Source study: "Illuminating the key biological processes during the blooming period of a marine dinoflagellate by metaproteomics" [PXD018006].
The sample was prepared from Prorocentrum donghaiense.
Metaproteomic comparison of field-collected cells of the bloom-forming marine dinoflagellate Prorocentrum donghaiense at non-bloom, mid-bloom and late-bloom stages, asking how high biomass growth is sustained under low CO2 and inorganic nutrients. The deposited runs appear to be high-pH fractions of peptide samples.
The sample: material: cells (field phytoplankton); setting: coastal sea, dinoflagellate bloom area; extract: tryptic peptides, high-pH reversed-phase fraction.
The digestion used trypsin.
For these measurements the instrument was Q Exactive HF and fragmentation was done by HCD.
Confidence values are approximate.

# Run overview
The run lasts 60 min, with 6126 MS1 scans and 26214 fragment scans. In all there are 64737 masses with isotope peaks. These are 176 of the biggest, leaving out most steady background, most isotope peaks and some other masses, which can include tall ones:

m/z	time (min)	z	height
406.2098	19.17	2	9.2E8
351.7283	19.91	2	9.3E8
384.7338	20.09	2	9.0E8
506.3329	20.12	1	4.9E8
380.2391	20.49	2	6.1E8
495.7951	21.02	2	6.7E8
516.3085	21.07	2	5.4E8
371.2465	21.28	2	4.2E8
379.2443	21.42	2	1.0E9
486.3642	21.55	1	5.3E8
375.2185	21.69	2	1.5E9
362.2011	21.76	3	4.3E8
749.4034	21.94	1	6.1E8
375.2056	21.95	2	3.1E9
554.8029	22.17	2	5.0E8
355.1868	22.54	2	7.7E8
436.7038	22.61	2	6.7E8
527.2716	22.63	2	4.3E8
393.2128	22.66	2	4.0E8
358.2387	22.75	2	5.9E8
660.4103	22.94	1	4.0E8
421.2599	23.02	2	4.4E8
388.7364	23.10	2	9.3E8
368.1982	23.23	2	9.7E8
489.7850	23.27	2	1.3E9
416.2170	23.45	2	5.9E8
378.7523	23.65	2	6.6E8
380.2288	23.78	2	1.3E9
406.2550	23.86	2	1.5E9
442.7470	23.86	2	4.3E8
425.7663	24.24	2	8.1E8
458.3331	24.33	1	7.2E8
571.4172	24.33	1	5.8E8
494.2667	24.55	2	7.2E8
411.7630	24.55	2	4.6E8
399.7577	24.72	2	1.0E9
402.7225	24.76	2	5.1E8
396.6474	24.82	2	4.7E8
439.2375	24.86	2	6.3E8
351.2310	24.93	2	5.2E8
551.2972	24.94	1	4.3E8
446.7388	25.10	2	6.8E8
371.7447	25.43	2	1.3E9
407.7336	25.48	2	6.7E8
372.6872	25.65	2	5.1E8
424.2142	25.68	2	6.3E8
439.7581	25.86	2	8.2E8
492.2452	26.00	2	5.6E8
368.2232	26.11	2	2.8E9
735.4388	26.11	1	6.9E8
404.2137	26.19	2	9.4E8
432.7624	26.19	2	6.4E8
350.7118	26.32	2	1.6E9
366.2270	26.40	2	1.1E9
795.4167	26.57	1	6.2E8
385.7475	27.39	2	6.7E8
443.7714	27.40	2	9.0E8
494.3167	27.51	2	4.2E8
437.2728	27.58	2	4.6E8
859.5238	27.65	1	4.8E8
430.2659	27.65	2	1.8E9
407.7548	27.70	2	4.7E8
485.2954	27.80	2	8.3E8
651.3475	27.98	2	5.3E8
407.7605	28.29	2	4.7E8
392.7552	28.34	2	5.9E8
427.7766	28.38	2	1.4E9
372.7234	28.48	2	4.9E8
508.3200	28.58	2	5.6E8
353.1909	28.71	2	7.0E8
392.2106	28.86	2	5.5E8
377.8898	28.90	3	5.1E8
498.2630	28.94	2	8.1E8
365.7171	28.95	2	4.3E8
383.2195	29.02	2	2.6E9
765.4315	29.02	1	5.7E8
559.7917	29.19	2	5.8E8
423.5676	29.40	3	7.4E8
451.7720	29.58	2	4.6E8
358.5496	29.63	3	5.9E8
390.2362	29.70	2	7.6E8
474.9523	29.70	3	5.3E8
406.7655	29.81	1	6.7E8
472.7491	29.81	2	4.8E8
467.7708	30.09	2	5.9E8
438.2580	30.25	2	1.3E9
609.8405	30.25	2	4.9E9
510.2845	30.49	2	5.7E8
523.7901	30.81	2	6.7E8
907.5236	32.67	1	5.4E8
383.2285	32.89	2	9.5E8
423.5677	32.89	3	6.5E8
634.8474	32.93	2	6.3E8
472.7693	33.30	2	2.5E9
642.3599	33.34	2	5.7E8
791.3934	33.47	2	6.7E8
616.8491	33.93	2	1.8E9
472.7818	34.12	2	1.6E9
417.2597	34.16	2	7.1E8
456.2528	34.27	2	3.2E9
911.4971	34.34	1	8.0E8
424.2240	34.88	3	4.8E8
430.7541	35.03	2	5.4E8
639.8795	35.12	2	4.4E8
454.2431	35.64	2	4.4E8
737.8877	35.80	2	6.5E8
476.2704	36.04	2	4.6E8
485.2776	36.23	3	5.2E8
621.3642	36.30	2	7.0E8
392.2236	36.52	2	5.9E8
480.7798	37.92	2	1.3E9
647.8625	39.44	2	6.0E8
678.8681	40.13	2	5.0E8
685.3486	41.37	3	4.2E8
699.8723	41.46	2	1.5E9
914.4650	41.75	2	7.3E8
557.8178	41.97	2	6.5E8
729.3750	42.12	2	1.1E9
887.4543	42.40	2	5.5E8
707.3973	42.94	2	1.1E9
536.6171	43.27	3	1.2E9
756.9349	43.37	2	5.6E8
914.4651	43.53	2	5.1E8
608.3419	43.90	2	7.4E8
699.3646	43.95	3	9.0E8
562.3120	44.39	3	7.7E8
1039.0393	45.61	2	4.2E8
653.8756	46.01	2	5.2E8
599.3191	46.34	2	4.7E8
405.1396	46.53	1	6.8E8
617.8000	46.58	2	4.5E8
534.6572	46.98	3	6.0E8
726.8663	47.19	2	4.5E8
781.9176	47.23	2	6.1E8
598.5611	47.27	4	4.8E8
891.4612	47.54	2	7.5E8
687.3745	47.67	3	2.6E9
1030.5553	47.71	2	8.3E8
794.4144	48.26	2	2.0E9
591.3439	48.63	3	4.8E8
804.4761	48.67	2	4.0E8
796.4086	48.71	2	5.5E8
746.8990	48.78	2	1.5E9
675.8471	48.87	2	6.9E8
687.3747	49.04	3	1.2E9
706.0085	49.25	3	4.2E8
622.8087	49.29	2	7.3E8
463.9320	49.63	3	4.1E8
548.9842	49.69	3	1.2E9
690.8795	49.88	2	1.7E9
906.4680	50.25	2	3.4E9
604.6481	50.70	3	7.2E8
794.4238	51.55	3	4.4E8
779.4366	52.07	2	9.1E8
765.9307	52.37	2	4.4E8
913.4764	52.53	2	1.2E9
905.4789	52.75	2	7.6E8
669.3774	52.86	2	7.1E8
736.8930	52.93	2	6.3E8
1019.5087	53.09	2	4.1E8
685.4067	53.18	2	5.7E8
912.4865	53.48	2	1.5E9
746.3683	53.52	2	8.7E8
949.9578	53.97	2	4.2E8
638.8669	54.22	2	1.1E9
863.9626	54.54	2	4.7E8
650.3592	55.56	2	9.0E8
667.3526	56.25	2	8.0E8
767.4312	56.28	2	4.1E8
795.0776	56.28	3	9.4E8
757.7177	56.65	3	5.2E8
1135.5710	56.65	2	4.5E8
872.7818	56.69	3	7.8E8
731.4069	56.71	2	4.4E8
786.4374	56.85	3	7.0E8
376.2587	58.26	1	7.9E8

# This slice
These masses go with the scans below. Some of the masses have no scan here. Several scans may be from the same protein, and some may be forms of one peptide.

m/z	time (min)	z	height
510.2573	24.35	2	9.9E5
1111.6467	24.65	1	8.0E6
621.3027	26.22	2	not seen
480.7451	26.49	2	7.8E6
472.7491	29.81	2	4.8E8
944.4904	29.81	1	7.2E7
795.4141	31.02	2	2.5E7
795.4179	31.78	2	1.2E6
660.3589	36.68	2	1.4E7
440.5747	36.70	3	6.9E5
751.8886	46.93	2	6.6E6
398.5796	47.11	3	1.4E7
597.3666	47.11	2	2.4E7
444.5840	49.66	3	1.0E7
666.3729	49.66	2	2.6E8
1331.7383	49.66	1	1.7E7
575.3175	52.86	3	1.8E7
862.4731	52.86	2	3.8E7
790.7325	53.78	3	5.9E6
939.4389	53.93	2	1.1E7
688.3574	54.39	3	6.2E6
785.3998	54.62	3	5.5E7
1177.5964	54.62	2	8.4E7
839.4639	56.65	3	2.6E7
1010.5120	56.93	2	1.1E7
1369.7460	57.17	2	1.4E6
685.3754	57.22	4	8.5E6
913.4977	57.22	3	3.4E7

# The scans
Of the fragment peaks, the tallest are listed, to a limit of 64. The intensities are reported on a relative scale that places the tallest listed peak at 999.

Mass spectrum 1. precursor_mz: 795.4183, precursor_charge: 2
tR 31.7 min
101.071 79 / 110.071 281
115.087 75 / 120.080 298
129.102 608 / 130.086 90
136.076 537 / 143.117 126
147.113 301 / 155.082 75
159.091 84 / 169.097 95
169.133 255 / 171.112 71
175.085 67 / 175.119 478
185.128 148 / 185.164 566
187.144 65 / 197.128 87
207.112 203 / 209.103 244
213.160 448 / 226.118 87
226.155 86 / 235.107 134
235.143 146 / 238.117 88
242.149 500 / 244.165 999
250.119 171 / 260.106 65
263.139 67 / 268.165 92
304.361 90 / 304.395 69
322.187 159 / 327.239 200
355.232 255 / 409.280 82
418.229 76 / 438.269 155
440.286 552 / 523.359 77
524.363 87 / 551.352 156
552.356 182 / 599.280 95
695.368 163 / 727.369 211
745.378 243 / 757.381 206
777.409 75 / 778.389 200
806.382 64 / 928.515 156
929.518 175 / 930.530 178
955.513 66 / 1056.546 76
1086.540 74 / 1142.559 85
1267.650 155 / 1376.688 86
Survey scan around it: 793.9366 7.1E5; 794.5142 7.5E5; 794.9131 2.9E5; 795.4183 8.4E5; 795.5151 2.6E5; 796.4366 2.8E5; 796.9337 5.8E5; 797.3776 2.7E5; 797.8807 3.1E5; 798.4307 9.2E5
Match: IVYASSSSVYGLNTK isolated at M+1
Est. probability: 0.35
Could also be: something unlisted, 0.65
Labelled peaks: [(129.102, "y1-18"), (130.086, "y1-17"), (136.076, "imm(Y)"), (147.113, "y1"), (185.164, "a2"), (213.160, "b2"), (695.368, "y6"), (777.409, "y7-17"), (1142.559, "y11"), (1376.688, "y13")]

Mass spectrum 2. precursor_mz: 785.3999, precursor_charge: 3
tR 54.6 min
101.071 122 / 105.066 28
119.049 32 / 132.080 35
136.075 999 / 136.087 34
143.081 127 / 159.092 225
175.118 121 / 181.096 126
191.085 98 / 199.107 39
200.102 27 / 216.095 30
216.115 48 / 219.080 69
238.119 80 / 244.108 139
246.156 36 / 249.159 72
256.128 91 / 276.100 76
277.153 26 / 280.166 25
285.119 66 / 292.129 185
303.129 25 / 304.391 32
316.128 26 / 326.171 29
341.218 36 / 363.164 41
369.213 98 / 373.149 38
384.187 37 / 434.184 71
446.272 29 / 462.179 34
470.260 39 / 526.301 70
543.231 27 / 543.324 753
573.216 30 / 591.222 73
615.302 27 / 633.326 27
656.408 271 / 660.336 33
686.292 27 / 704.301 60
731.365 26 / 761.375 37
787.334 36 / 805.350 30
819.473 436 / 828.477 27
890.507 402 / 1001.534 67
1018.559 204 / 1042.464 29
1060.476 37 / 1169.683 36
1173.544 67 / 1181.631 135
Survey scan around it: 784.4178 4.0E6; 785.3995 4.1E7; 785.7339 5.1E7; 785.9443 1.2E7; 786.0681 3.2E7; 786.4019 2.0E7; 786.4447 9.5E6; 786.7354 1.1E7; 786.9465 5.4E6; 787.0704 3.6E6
Match: unassigned

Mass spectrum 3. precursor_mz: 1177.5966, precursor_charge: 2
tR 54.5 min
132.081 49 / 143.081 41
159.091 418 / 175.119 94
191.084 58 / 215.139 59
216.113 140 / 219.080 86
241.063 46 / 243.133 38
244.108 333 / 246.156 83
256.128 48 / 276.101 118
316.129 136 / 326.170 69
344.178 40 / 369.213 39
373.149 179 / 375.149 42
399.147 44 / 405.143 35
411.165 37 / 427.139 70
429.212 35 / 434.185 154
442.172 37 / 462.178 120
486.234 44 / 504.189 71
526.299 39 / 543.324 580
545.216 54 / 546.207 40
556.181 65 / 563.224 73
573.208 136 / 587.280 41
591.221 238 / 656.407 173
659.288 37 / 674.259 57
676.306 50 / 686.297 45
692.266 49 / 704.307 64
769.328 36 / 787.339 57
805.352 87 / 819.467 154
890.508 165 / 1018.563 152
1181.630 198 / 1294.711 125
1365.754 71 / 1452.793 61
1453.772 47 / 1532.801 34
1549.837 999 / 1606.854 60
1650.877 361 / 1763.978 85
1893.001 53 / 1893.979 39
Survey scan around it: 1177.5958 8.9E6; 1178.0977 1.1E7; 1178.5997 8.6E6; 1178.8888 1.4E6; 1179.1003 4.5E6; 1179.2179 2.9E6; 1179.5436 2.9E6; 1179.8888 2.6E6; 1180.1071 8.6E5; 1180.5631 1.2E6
Match: unidentified

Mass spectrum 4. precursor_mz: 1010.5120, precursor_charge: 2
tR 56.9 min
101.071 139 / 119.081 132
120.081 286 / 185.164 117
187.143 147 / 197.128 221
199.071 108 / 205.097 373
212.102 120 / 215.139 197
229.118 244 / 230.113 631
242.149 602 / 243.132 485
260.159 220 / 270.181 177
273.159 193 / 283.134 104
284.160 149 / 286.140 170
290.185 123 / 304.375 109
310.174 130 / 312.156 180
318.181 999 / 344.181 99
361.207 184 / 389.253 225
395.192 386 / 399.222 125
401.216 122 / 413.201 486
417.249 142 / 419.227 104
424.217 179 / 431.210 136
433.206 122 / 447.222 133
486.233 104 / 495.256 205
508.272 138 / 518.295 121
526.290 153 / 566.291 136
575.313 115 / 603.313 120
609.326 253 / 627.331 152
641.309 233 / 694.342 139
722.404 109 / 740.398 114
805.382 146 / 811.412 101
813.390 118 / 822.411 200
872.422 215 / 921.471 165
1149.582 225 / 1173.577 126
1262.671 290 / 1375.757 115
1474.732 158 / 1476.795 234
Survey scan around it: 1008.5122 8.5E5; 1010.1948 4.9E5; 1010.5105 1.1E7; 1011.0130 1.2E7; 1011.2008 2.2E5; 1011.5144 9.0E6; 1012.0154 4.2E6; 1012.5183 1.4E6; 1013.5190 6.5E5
Match: FGIVEGLMTTVHAMTATQL
Est. probability: 0.99
Could also be: none in contention
Labelled peaks: [(101.071, "imm(Q)"), (120.081, "imm(F)"), (205.097, "b2"), (242.149, "y2-18"), (243.132, "y2-17"), (260.159, "y2"), (270.181, "internal-GIV"), (286.140, "internal-VEG"), (290.185, "a3"), (318.181, "b3"), (344.181, "y3-17"), (361.207, "y3"), (389.253, "a4"), (399.222, "internal-GIVE"), (417.249, "b4"), (433.206, "internal-MTTV"), (447.222, "internal-LMTT"), (575.313, "a6"), (603.313, "b6"), (872.422, "y8"), (1173.577, "y11"), (1474.732, "y14")]

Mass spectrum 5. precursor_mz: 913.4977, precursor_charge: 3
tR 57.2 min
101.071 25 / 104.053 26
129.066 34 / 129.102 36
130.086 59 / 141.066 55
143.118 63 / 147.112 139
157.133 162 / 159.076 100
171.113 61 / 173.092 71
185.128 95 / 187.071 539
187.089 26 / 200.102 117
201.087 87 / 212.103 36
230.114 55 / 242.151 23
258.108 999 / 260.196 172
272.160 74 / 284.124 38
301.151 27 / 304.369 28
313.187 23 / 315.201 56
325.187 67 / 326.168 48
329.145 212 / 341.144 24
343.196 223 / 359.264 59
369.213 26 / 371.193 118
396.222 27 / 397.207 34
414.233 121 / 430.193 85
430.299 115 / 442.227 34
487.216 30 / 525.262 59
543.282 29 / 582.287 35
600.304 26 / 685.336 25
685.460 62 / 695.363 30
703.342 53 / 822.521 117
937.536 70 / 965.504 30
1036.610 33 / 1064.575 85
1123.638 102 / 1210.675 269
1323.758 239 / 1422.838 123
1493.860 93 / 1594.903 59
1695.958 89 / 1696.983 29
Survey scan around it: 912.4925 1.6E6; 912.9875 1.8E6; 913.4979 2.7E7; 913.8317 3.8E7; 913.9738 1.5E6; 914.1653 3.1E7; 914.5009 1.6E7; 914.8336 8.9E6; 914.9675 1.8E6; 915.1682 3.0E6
Match: GEAIATGIAQMTTAVISSVDHGVVAVIK
Est. probability: 0.99
Could also be: none in contention
Labelled peaks: [(101.071, "imm(Q)"), (104.053, "imm(M)"), (129.102, "y1-18"), (130.086, "y1-17"), (143.118, "internal-GI-28"), (147.112, "y1"), (157.133, "internal-AI-28"), (159.076, "a2"), (171.113, "internal-GI"), (173.092, "internal-AT"), (185.128, "internal-AI"), (187.071, "b2"), (200.102, "internal-AQ"), (201.087, "internal-EA"), (230.114, "a3"), (242.151, "internal-GIA"), (258.108, "b3"), (260.196, "y2"), (272.160, "internal-TGI"), (313.187, "internal-IAQ"), (343.196, "a4"), (359.264, "y3"), (371.193, "b4"), (414.233, "a5"), (430.299, "y4"), (442.227, "b5"), (525.262, "b6-18"), (543.282, "b6"), (582.287, "b7-18"), (600.304, "b7"), (685.460, "y7"), (695.363, "b8-18"), (822.521, "y8"), (937.536, "y9"), (1036.610, "y10"), (1123.638, "y11"), (1210.675, "y12"), (1323.758, "y13"), (1422.838, "y14"), (1493.860, "y15"), (1594.903, "y16"), (1695.958, "y17")]

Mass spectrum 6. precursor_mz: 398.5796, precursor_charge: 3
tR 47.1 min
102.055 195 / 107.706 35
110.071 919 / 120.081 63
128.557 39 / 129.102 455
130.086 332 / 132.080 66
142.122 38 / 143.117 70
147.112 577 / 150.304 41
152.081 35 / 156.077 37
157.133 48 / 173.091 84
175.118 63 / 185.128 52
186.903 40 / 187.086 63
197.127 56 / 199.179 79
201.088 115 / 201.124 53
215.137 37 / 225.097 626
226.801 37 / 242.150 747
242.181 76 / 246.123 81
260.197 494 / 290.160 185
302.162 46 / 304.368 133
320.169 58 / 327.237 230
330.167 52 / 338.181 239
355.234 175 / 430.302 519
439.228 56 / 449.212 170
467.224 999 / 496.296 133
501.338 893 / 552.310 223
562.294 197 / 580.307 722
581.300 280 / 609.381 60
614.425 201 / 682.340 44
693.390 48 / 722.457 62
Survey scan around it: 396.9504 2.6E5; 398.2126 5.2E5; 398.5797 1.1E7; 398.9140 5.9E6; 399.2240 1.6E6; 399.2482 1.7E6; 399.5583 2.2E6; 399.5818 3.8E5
Match: HSLELLAGLLK
Est. probability: 0.99
Could also be: none in contention
Labelled peaks: [(102.055, "imm(E)"), (110.071, "imm(H)"), (129.102, "y1-18"), (130.086, "y1-17"), (147.112, "y1"), (157.133, "internal-LA-28"), (185.128, "internal-LA"), (201.124, "internal-SL"), (225.097, "b2"), (242.150, "internal-LAG"), (260.197, "y2"), (320.169, "b3-18"), (330.167, "internal-SLE"), (338.181, "b3"), (355.234, "internal-LLAG"), (430.302, "y4"), (439.228, "a4"), (449.212, "b4-18"), (467.224, "b4"), (501.338, "y5"), (552.310, "a5"), (562.294, "b5-18"), (580.307, "b5"), (614.425, "y6"), (693.390, "b6")]

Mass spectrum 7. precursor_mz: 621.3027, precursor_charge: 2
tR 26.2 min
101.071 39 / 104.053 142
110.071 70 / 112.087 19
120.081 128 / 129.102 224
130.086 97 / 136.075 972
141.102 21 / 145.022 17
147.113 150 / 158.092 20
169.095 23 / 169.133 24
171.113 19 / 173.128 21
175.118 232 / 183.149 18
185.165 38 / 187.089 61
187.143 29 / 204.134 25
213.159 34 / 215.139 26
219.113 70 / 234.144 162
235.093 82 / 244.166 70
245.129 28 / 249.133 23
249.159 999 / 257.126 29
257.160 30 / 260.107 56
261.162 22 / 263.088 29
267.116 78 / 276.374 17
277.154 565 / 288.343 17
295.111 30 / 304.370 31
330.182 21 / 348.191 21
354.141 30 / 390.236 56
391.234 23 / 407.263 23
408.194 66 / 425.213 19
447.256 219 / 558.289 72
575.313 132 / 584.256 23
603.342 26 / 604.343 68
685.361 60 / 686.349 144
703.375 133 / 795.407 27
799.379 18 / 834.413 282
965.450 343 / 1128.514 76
Match: LYMMQQGGVSK
Est. probability: 0.99
Could also be: none in contention
Labelled peaks: [(101.071, "imm(Q)"), (104.053, "imm(M)"), (129.102, "y1-18"), (130.086, "y1-17"), (136.075, "imm(Y)"), (147.113, "y1"), (234.144, "y2"), (235.093, "internal-MM-28"), (249.159, "a2"), (257.126, "internal-QQ"), (260.107, "internal-MQ"), (263.088, "internal-MM"), (267.116, "internal-YM-28"), (277.154, "b2"), (295.111, "internal-YM"), (390.236, "y4"), (408.194, "b3"), (447.256, "y5"), (558.289, "y6-17"), (575.313, "y6"), (685.361, "y7-18"), (686.349, "y7-17"), (703.375, "y7"), (834.413, "y8"), (965.450, "y9"), (1128.514, "y10")]

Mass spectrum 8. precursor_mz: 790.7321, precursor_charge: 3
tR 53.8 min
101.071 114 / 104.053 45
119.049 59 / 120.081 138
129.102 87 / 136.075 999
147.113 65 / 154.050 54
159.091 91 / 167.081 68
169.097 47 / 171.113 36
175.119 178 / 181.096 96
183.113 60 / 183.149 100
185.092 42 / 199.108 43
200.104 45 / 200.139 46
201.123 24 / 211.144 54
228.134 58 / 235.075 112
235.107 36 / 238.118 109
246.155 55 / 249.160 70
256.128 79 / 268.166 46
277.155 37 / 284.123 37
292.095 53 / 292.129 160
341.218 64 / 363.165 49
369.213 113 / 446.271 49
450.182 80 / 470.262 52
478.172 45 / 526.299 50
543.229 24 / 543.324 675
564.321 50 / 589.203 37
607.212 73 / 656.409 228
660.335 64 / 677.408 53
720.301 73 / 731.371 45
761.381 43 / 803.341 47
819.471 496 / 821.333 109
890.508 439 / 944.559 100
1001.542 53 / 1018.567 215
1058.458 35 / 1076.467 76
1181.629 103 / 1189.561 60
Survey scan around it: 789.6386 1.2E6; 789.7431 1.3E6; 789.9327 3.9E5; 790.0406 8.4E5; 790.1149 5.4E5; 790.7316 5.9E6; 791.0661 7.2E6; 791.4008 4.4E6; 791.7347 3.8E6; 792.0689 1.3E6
Match: unknown

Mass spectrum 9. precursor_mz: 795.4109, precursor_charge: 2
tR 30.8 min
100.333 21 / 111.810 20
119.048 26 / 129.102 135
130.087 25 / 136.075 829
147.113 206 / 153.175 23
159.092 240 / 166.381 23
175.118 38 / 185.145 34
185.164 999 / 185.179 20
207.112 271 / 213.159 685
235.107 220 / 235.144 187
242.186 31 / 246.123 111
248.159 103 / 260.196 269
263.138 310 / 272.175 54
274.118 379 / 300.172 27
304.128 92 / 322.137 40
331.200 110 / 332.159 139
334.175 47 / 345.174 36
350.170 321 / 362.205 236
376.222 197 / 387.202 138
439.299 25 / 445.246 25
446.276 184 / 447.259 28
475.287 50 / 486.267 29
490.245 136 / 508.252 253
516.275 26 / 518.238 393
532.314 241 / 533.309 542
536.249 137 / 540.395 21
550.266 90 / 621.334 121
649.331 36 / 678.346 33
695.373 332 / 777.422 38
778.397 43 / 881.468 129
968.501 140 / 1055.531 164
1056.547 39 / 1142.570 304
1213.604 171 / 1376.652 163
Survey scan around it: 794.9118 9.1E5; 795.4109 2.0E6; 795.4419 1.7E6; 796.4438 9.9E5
Match: IVYASSSSVYGLNTK isolated at M+1
Est. probability: 0.99
Could also be: none in contention
Labelled peaks: [(129.102, "y1-18"), (130.087, "y1-17"), (136.075, "imm(Y)"), (147.113, "y1"), (185.164, "a2"), (207.112, "internal-YA-28"), (213.159, "b2"), (235.107, "internal-YA"), (235.144, "internal-VY-28"), (248.159, "y2"), (263.138, "internal-VY"), (304.128, "internal-YAS-18"), (322.137, "internal-YAS"), (332.159, "internal-SVY-18"), (334.175, "internal-VYA"), (345.174, "y3-17"), (350.170, "internal-SVY"), (362.205, "y3"), (376.222, "b3"), (447.259, "b4"), (475.287, "y4"), (516.275, "b5-18"), (532.314, "y5"), (621.334, "b6"), (678.346, "y6-17"), (695.373, "y6"), (777.422, "y7-17"), (881.468, "y8"), (968.501, "y9"), (1055.531, "y10"), (1142.570, "y11"), (1213.604, "y12"), (1376.652, "y13")]

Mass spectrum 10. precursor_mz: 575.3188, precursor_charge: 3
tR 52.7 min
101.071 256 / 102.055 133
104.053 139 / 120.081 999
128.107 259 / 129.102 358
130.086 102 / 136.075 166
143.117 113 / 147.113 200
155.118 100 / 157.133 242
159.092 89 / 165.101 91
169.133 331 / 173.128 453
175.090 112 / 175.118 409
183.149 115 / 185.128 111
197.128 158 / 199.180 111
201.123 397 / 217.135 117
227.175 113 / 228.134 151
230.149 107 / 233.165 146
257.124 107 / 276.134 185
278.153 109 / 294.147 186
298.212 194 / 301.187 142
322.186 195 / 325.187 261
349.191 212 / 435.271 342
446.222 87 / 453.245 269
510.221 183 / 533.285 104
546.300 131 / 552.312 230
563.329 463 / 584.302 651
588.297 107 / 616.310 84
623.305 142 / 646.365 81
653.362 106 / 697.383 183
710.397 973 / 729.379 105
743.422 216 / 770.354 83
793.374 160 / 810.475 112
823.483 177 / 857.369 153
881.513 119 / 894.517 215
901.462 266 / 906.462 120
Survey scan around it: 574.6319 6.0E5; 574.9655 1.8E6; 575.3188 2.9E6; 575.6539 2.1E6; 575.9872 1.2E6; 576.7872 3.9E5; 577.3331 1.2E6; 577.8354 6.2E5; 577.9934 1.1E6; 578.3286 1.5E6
Match: KTKDDIEAIFQLFR
Est. probability: 0.99
Could also be: none in contention
Labelled peaks: [(101.071, "imm(Q)"), (102.055, "imm(E)"), (120.081, "imm(F)"), (175.118, "y1"), (228.134, "b4-18^2"), (230.149, "b2"), (322.186, "y2"), (435.271, "y3"), (546.300, "y4-17"), (563.329, "y4"), (588.297, "b5"), (710.397, "y5"), (823.483, "y6"), (894.517, "y7"), (901.462, "b8")]

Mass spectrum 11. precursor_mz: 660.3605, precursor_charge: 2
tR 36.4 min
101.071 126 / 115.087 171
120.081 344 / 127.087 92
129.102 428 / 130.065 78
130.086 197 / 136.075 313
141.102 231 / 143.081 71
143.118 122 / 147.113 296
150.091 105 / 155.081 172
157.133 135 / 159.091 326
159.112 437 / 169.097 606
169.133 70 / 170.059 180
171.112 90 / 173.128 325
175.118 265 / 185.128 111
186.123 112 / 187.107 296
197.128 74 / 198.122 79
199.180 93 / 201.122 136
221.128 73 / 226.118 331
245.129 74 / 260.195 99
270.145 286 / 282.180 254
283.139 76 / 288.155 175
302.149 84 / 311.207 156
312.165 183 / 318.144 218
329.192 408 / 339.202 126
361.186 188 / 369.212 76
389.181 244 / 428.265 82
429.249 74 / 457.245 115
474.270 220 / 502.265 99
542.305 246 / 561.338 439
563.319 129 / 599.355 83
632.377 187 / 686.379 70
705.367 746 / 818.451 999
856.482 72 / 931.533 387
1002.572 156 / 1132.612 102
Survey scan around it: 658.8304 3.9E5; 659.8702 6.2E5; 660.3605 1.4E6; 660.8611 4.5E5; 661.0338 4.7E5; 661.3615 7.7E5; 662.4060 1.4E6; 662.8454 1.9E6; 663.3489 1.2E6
Match: YGPAIIYNVPGR
Est. probability: 0.99
Could also be: none in contention
Labelled peaks: [(136.075, "imm(Y)"), (175.118, "y1"), (226.118, "internal-GPA"), (282.180, "internal-PAI"), (312.165, "y3-17"), (318.144, "b3"), (329.192, "y3"), (339.202, "internal-GPAI"), (361.186, "a4"), (389.181, "b4"), (428.265, "y4"), (474.270, "a5"), (502.265, "b5"), (542.305, "y5"), (705.367, "y6"), (818.451, "y7"), (931.533, "y8"), (1002.572, "y9")]

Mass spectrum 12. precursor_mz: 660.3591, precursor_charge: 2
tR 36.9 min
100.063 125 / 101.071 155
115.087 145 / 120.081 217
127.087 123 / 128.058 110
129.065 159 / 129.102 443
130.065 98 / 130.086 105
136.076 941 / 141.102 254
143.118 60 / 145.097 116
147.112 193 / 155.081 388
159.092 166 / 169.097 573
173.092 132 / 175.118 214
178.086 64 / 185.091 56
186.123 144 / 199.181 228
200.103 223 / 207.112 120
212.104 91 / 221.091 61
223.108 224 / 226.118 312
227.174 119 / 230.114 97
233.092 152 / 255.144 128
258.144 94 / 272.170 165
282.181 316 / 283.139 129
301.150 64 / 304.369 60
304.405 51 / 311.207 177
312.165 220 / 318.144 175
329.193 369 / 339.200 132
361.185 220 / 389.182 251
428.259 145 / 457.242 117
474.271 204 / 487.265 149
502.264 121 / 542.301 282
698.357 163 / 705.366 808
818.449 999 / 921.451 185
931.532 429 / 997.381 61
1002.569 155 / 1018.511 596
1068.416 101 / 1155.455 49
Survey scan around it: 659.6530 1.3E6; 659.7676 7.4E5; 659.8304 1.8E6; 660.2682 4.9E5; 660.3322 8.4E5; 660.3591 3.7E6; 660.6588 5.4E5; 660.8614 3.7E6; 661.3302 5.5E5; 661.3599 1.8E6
Same precursor as scan 11. Recurring here: that scan's y1, y3, y4, y5, y6, y7, y8 and y9.
Match: YGPAIIYNVPGR
Est. probability: 0.99
Could also be: none in contention
Labelled peaks: [(136.076, "imm(Y)"), (175.118, "y1"), (221.091, "b2"), (226.118, "internal-GPA"), (282.181, "internal-PAI"), (312.165, "y3-17"), (318.144, "b3"), (329.193, "y3"), (339.200, "internal-GPAI"), (361.185, "a4"), (389.182, "b4"), (428.259, "y4"), (474.271, "a5"), (502.264, "b5"), (542.301, "y5"), (705.366, "y6"), (818.449, "y7"), (931.532, "y8"), (1002.569, "y9")]

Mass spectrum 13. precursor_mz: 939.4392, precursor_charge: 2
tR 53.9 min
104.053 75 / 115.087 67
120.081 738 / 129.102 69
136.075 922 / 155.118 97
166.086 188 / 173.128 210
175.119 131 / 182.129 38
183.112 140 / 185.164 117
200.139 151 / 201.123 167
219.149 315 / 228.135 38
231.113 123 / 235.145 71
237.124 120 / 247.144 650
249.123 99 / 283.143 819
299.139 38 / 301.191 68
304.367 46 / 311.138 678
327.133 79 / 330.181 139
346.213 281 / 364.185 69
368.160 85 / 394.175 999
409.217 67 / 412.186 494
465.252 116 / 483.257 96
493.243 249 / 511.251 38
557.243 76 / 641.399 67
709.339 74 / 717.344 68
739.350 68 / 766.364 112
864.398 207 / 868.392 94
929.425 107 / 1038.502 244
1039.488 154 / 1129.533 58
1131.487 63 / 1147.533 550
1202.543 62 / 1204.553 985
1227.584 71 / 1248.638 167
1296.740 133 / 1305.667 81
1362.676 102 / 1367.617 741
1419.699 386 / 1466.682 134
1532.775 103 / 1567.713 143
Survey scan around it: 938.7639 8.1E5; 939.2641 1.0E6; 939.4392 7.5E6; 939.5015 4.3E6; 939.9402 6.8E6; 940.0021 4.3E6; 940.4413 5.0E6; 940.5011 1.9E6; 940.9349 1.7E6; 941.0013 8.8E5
Match: YFTVYGPWGRPDMAAF
Est. probability: 0.99
Could also be: none in contention
Labelled peaks: [(104.053, "imm(M)"), (120.081, "imm(F)"), (136.075, "imm(Y)"), (166.086, "y1"), (173.128, "internal-TV-28"), (183.112, "internal-TV-18"), (201.123, "internal-TV"), (231.113, "internal-FT-18"), (237.124, "y2"), (249.123, "internal-FT"), (283.143, "a2"), (311.138, "b2"), (364.185, "internal-TVY"), (394.175, "b3-18"), (412.186, "b3"), (483.257, "a4"), (493.243, "b4-18"), (511.251, "b4"), (709.339, "internal-PWGRPD"), (864.398, "y8"), (1147.533, "y10"), (1204.553, "y11"), (1227.584, "b10"), (1367.617, "y12"), (1466.682, "y13")]

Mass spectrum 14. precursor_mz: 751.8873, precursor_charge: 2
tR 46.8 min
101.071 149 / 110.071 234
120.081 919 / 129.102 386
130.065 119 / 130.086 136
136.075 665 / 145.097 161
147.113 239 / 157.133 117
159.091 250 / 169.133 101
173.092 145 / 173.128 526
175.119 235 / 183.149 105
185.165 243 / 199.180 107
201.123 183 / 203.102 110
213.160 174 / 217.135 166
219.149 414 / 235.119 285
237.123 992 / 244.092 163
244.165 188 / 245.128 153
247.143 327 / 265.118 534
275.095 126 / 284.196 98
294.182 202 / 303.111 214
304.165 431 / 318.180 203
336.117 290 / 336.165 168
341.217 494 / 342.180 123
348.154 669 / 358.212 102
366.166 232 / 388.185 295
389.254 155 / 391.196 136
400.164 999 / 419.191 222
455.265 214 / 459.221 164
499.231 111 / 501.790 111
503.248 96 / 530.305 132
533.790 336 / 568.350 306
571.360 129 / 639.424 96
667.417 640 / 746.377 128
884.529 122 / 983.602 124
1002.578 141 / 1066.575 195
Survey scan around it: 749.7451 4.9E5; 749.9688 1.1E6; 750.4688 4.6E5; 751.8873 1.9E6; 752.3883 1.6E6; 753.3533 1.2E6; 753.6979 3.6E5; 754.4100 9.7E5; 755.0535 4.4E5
Match: TYTAPPFILVPHM[Oxidation]
Est. probability: 0.55
Could also be: TYTAPPFILVPH[Oxidation]M, 0.10; something unlisted, 0.35
Positional isomers that this scan does not fully resolve.
Labelled peaks, taking the likeliest candidate: [(110.071, "imm(H)"), (120.081, "imm(F)"), (136.075, "imm(Y)"), (237.123, "a2"), (265.118, "b2"), (303.111, "y2"), (336.165, "y3-64"), (342.180, "internal-PPF"), (348.154, "b3-18"), (358.212, "internal-PFI"), (366.166, "b3"), (400.164, "y3"), (419.191, "b4-18"), (455.265, "internal-PPFI"), (499.231, "y4"), (501.790, "y9-64^2"), (533.790, "y9^2"), (568.350, "internal-PPFIL"), (667.417, "internal-PPFILV"), (1002.578, "y9-64"), (1066.575, "y9")]

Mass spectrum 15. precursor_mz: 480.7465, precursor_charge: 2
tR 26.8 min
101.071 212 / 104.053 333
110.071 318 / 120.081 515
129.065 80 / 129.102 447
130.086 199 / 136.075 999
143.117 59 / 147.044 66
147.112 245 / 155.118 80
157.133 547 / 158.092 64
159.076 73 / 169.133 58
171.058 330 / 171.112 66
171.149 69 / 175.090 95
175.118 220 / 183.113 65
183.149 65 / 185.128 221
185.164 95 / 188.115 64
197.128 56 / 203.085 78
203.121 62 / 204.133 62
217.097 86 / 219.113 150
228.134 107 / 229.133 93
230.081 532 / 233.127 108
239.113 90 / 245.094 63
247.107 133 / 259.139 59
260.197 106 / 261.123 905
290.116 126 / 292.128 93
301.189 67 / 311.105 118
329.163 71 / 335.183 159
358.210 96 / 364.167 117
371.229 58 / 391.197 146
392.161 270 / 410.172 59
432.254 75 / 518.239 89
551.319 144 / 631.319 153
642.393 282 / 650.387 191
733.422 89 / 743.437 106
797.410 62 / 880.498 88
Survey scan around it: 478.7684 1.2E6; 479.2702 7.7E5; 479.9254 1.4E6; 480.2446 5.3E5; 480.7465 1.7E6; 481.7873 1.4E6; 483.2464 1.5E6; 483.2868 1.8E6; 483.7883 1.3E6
Match: YM[Oxidation]VYQLK
Est. probability: 0.98
Could also be: none in contention
Labelled peaks: [(101.071, "imm(Q)"), (104.053, "imm(M)"), (129.102, "y1-18"), (130.086, "y1-17"), (136.075, "imm(Y)"), (147.112, "y1"), (247.107, "b2-64"), (260.197, "y2"), (311.105, "b2"), (371.229, "y3-17"), (391.197, "internal-VYQ"), (392.161, "b3-18"), (410.172, "b3"), (551.319, "y4"), (650.387, "y5"), (733.422, "y6-64"), (797.410, "y6")]

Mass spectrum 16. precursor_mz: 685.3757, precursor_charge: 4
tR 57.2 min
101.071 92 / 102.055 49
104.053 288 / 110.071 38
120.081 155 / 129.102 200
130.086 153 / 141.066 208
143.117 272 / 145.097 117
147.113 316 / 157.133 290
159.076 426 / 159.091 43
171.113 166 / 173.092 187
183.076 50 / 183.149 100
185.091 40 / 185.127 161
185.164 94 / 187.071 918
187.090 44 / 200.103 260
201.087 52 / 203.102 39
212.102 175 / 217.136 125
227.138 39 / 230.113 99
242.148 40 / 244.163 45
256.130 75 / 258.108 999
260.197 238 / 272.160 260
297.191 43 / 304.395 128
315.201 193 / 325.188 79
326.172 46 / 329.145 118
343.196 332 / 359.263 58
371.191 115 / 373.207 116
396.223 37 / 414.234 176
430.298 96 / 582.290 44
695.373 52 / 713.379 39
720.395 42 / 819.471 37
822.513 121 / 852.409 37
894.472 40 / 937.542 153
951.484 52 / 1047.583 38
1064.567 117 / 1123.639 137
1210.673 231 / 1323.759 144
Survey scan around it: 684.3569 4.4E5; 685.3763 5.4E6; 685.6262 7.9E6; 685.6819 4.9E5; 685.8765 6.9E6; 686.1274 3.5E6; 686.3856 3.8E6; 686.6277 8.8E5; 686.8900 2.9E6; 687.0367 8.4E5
Same neutral mass as scan 5, in a different charge state and at about the same time. Shared peaks include scan 5's y2, y3, y4, y8, y9, y11, y12 and y13.
Match: GEAIATGIAQMTTAVISSVDHGVVAVIK
Est. probability: 0.99
Could also be: none in contention
Labelled peaks: [(101.071, "imm(Q)"), (102.055, "imm(E)"), (104.053, "imm(M)"), (110.071, "imm(H)"), (129.102, "y1-18"), (130.086, "y1-17"), (143.117, "internal-GI-28"), (145.097, "internal-AT-28"), (147.113, "y1"), (157.133, "internal-AI-28"), (159.076, "a2"), (171.113, "internal-GI"), (173.092, "internal-AT"), (183.076, "internal-EA-18"), (185.091, "internal-TT-18"), (185.127, "internal-AI"), (187.071, "b2"), (200.103, "internal-AQ"), (201.087, "internal-EA"), (203.102, "internal-TT"), (230.113, "a3"), (242.148, "internal-GIA"), (258.108, "b3"), (260.197, "y2"), (272.160, "internal-TGI"), (343.196, "a4"), (359.263, "y3"), (371.191, "b4"), (373.207, "internal-TTAV"), (430.298, "y4"), (582.290, "b7-18"), (695.373, "b8-18"), (713.379, "b8"), (822.513, "y8"), (894.472, "y27^3"), (937.542, "y9"), (1123.639, "y11"), (1210.673, "y12"), (1323.759, "y13")]

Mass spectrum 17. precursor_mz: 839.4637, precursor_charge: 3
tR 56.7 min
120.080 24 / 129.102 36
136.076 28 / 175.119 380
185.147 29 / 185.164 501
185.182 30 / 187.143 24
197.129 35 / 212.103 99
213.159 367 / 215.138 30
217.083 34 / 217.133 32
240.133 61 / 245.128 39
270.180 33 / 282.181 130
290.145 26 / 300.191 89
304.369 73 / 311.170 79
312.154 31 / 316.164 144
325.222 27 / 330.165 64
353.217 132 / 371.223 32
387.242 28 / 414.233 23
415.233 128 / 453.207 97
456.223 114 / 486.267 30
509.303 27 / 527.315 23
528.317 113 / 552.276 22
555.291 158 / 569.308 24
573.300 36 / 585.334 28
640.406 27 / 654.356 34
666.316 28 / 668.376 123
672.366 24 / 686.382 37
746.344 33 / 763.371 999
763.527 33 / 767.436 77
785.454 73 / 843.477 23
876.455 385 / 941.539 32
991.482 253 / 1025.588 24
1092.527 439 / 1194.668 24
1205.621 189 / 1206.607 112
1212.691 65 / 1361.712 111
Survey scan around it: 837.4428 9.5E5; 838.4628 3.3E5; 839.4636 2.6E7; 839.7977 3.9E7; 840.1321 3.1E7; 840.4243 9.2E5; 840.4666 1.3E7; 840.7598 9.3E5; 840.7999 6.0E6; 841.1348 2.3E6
Match: no reliable match

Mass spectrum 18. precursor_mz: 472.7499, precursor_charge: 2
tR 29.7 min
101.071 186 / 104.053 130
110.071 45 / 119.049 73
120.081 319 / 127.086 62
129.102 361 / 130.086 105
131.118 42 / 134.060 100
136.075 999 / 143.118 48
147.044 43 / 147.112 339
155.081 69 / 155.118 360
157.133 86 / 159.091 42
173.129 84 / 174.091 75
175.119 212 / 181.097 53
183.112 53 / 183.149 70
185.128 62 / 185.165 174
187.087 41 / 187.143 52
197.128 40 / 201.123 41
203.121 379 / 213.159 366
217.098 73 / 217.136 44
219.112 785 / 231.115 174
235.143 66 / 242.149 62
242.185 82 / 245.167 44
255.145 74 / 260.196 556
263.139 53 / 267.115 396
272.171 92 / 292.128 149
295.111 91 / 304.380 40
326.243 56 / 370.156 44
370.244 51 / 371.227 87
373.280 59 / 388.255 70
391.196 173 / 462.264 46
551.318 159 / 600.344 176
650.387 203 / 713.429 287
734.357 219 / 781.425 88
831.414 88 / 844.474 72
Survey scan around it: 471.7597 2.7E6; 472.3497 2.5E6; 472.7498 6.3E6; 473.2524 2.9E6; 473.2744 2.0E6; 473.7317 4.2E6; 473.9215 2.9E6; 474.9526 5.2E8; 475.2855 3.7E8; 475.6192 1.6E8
Relative to scan 15, the neutral mass is about 15.99 Da lighter. The peaks in common include that scan's y1, y2, y4 and y5. Shifted by that mass: that scan's b2 to 295.111, y6 to 781.425.
Match: YMVYQLK
Est. probability: 0.99
Could also be: none in contention
Labelled peaks: [(101.071, "imm(Q)"), (104.053, "imm(M)"), (129.102, "y1-18"), (130.086, "y1-17"), (136.075, "imm(Y)"), (147.112, "y1"), (242.185, "y2-18"), (260.196, "y2"), (267.115, "a2"), (295.111, "b2"), (370.244, "y3-18"), (371.227, "y3-17"), (388.255, "y3"), (391.196, "internal-VYQ"), (551.318, "y4"), (650.387, "y5"), (781.425, "y6")]

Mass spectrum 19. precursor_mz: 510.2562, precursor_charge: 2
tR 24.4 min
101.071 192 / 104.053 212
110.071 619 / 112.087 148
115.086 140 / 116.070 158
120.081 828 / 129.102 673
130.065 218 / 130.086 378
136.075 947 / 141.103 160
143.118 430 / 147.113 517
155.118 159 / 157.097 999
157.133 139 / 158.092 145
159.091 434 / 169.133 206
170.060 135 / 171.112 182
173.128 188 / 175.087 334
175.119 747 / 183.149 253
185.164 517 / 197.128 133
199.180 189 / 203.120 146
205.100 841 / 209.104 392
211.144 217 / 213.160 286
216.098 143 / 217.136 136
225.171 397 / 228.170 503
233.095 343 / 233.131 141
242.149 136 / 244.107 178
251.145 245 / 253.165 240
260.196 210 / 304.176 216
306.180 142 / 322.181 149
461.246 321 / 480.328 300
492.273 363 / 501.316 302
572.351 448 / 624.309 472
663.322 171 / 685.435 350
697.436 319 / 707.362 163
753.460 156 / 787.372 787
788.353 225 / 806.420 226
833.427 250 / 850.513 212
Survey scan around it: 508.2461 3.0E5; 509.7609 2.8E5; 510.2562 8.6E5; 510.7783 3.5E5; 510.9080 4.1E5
Match: WGLSHYTR
Est. probability: 0.55
Could also be: something unlisted, 0.45
Labelled peaks: [(110.071, "imm(H)"), (112.087, "imm(R-17)"), (136.075, "imm(Y)"), (158.092, "y1-17"), (159.091, "imm(W)"), (175.119, "y1"), (244.107, "b2"), (663.322, "y5"), (833.427, "y7")]

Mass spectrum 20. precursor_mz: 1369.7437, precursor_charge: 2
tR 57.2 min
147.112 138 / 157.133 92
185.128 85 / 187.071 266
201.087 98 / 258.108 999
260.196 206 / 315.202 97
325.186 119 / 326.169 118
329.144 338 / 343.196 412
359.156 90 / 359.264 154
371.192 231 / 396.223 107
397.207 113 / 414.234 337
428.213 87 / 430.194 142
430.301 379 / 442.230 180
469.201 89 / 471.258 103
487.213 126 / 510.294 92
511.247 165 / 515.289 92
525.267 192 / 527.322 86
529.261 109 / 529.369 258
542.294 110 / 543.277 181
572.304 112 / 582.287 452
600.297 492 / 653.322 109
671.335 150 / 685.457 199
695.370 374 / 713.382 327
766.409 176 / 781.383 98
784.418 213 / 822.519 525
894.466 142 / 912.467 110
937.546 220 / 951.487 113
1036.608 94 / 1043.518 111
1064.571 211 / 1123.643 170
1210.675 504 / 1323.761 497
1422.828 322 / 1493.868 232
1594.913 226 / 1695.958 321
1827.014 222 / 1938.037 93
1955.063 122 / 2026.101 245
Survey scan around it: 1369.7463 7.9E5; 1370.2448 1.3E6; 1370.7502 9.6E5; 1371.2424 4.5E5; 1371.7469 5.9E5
The same neutral mass as scan 16, at another charge and at about the same time. Recurring here: that scan's y2, y3, y4, y8, y9, y11, y12 and y13.
Match: GEAIATGIAQMTTAVISSVDHGVVAVIK
Est. probability: 0.99
Could also be: none in contention
Labelled peaks: [(147.112, "y1"), (157.133, "internal-AI-28"), (185.128, "internal-AI"), (187.071, "b2"), (201.087, "internal-EA"), (258.108, "b3"), (260.196, "y2"), (343.196, "a4"), (359.264, "y3"), (371.192, "b4"), (414.234, "a5"), (430.301, "y4"), (442.230, "b5"), (525.267, "b6-18"), (529.369, "y5"), (543.277, "b6"), (572.304, "a7"), (582.287, "b7-18"), (600.297, "b7"), (685.457, "y7"), (695.370, "b8-18"), (713.382, "b8"), (766.409, "b9-18"), (784.418, "b9"), (822.519, "y8"), (894.466, "b10-18"), (937.546, "y9"), (1036.608, "y10"), (1043.518, "b11"), (1123.643, "y11"), (1210.675, "y12"), (1323.761, "y13"), (1422.828, "y14"), (1493.868, "y15"), (1594.913, "y16"), (1695.958, "y17"), (1827.014, "y18"), (1938.037, "y19-17"), (1955.063, "y19"), (2026.101, "y20")]

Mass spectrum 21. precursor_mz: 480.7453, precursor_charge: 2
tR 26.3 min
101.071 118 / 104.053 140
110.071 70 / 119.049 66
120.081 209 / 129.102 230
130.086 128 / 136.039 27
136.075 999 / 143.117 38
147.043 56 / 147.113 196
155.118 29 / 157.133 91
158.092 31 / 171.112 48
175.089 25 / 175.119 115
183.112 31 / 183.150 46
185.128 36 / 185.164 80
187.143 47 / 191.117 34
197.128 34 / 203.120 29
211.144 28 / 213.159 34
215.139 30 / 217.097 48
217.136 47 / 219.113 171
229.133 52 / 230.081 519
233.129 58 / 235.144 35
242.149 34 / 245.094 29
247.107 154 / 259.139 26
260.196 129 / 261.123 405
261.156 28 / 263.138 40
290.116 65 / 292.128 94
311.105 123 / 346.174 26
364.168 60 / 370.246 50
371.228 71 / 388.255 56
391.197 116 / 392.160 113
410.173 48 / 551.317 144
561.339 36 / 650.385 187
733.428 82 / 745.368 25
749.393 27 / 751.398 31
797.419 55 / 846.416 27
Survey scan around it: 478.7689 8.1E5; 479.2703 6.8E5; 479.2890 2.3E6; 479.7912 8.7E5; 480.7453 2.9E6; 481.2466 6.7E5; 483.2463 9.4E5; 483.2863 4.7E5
Same precursor as scan 15. The peaks in common include that scan's b2, b3, y1, y2, y4, y5 and y6.
Match: YM[Oxidation]VYQLK
Est. probability: 0.99
Could also be: none in contention
Labelled peaks: [(101.071, "imm(Q)"), (104.053, "imm(M)"), (129.102, "y1-18"), (130.086, "y1-17"), (136.075, "imm(Y)"), (147.113, "y1"), (247.107, "b2-64"), (260.196, "y2"), (311.105, "b2"), (346.174, "b3-64"), (370.246, "y3-18"), (371.228, "y3-17"), (388.255, "y3"), (391.197, "internal-VYQ"), (392.160, "b3-18"), (410.173, "b3"), (551.317, "y4"), (650.385, "y5"), (733.428, "y6-64"), (797.419, "y6")]

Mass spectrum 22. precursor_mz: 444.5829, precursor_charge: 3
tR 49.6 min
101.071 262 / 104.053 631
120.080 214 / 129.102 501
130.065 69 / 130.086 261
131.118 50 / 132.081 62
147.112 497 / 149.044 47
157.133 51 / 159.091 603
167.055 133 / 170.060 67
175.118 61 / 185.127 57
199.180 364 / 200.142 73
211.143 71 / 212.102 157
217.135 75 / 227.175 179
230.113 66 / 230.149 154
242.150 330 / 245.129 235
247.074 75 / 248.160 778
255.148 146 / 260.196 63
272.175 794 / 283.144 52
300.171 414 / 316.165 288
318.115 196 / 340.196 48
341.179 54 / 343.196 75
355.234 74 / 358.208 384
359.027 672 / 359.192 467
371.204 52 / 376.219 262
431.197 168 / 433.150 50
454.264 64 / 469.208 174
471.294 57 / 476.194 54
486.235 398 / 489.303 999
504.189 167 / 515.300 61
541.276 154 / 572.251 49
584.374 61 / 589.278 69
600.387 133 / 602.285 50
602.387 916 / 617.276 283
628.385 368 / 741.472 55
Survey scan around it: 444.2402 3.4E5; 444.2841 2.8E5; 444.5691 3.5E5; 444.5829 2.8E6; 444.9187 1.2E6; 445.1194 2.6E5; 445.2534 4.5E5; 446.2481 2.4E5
Match: WIAN[Deamidated]MIILQTK
Est. probability: 0.98
Could also be: none in contention
Labelled peaks: [(101.071, "imm(Q)"), (104.053, "imm(M)"), (129.102, "y1-18"), (130.086, "y1-17"), (147.112, "y1"), (157.133, "internal-IA-28"), (159.091, "imm(W)"), (185.127, "internal-IA"), (199.180, "internal-II-28"), (212.102, "internal-QT-18"), (227.175, "internal-II"), (230.113, "internal-QT"), (230.149, "y2-18"), (242.150, "internal-LQ"), (247.074, "internal-N[Deamidated]M"), (248.160, "y2"), (272.175, "a2"), (300.171, "b2"), (343.196, "internal-LQT"), (355.234, "internal-ILQ"), (358.208, "y3-18"), (359.192, "y3-17"), (371.204, "b3"), (376.219, "y3"), (431.197, "internal-IAN[Deamidated]M"), (469.208, "b4-17"), (471.294, "y4-18"), (486.235, "b4"), (489.303, "y4"), (584.374, "y5-18"), (589.278, "a5"), (602.387, "y5"), (617.276, "b5")]

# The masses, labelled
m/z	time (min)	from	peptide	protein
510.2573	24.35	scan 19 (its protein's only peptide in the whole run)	WGLSHYTR (uncertain)	EF-hand domain-containing protein (A0ABN9W9Y3), if the peptide is right (rests on one peptide)
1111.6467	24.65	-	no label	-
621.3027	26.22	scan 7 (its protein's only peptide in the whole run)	LYMMQQGGVSK	1,3-beta-glucan synthase (A0ABN9UQA1) (rests on one peptide)
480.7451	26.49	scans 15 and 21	YM[Oxidation]VYQLK	Glyceraldehyde-3-phosphate dehydrogenase (A0ABN9S3R2)
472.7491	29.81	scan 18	YMVYQLK	Glyceraldehyde-3-phosphate dehydrogenase (A0ABN9S3R2)
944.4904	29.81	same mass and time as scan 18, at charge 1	YMVYQLK	Glyceraldehyde-3-phosphate dehydrogenase (A0ABN9S3R2)
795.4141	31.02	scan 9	IVYASSSSVYGLNTK isolated at M+1	NAD-dependent epimerase/dehydratase domain-containing protein (A0ABN9RHW3)
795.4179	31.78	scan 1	IVYASSSSVYGLNTK isolated at M+1 (only a guess)	NAD-dependent epimerase/dehydratase domain-containing protein (A0ABN9RHW3), if the peptide is right
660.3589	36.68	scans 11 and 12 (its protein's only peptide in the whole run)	YGPAIIYNVPGR	4-hydroxy-tetrahydrodipicolinate synthase (A0ABN9U3T9) (rests on one peptide)
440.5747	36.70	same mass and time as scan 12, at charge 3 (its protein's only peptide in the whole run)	YGPAIIYNVPGR	4-hydroxy-tetrahydrodipicolinate synthase (A0ABN9U3T9) (rests on one peptide)
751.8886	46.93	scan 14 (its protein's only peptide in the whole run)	TYTAPPFILVPHM[Oxidation] (uncertain)	Uncharacterized protein (A0ABN9YEX1), if the peptide is right (rests on one peptide)
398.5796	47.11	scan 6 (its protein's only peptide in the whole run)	HSLELLAGLLK	ATP-grasp domain-containing protein (A0ABN9PN23) (rests on one peptide)
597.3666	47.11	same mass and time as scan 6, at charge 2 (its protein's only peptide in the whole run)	HSLELLAGLLK	ATP-grasp domain-containing protein (A0ABN9PN23) (rests on one peptide)
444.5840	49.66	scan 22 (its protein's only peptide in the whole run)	WIAN[Deamidated]MIILQTK	V-type proton ATPase subunit (A0ABN9WHC2) (rests on one peptide)
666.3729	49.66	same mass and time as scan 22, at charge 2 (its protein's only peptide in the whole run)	WIAN[Deamidated]MIILQTK	V-type proton ATPase subunit (A0ABN9WHC2) (rests on one peptide)
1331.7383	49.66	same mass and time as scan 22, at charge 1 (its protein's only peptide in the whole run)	WIAN[Deamidated]MIILQTK	V-type proton ATPase subunit (A0ABN9WHC2) (rests on one peptide)
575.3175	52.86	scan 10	KTKDDIEAIFQLFR	Peptidase S49 domain-containing protein (A0ABN9Y263)
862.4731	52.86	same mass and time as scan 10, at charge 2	KTKDDIEAIFQLFR	Peptidase S49 domain-containing protein (A0ABN9Y263)
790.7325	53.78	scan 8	no label	-
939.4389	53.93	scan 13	YFTVYGPWGRPDMAAF	NAD-dependent epimerase/dehydratase domain-containing protein (A0ABN9RHW3)
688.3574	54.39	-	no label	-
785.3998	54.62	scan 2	no label	-
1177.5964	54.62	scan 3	no label	-
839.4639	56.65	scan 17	no label	-
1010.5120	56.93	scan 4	FGIVEGLMTTVHAMTATQL	Glyceraldehyde-3-phosphate dehydrogenase (A0ABN9S3R2)
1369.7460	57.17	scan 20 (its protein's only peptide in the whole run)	GEAIATGIAQMTTAVISSVDHGVVAVIK	J domain-containing protein (A0ABN9YCC0) (rests on one peptide)
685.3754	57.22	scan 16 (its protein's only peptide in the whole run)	GEAIATGIAQMTTAVISSVDHGVVAVIK	J domain-containing protein (A0ABN9YCC0) (rests on one peptide)
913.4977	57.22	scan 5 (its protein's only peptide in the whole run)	GEAIATGIAQMTTAVISSVDHGVVAVIK	J domain-containing protein (A0ABN9YCC0) (rests on one peptide)

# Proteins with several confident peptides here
- Scans 4, 15, 18 and 21: 2 peptides of Glyceraldehyde-3-phosphate dehydrogenase (PCOR1329_LOCUS25192, A0ABN9S3R2, Prorocentrum cordatum). These scans cover residues 41-47 and 172-190 of its 343 residues.
- Scans 9 and 13: 2 peptides of NAD-dependent epimerase/dehydratase domain-containing protein (PCOR1329_LOCUS20846, A0ABN9RHW3, Prorocentrum cordatum). These scans cover residues 204-218 and 261-276 of its 371 residues. Scan 1 may belong here too.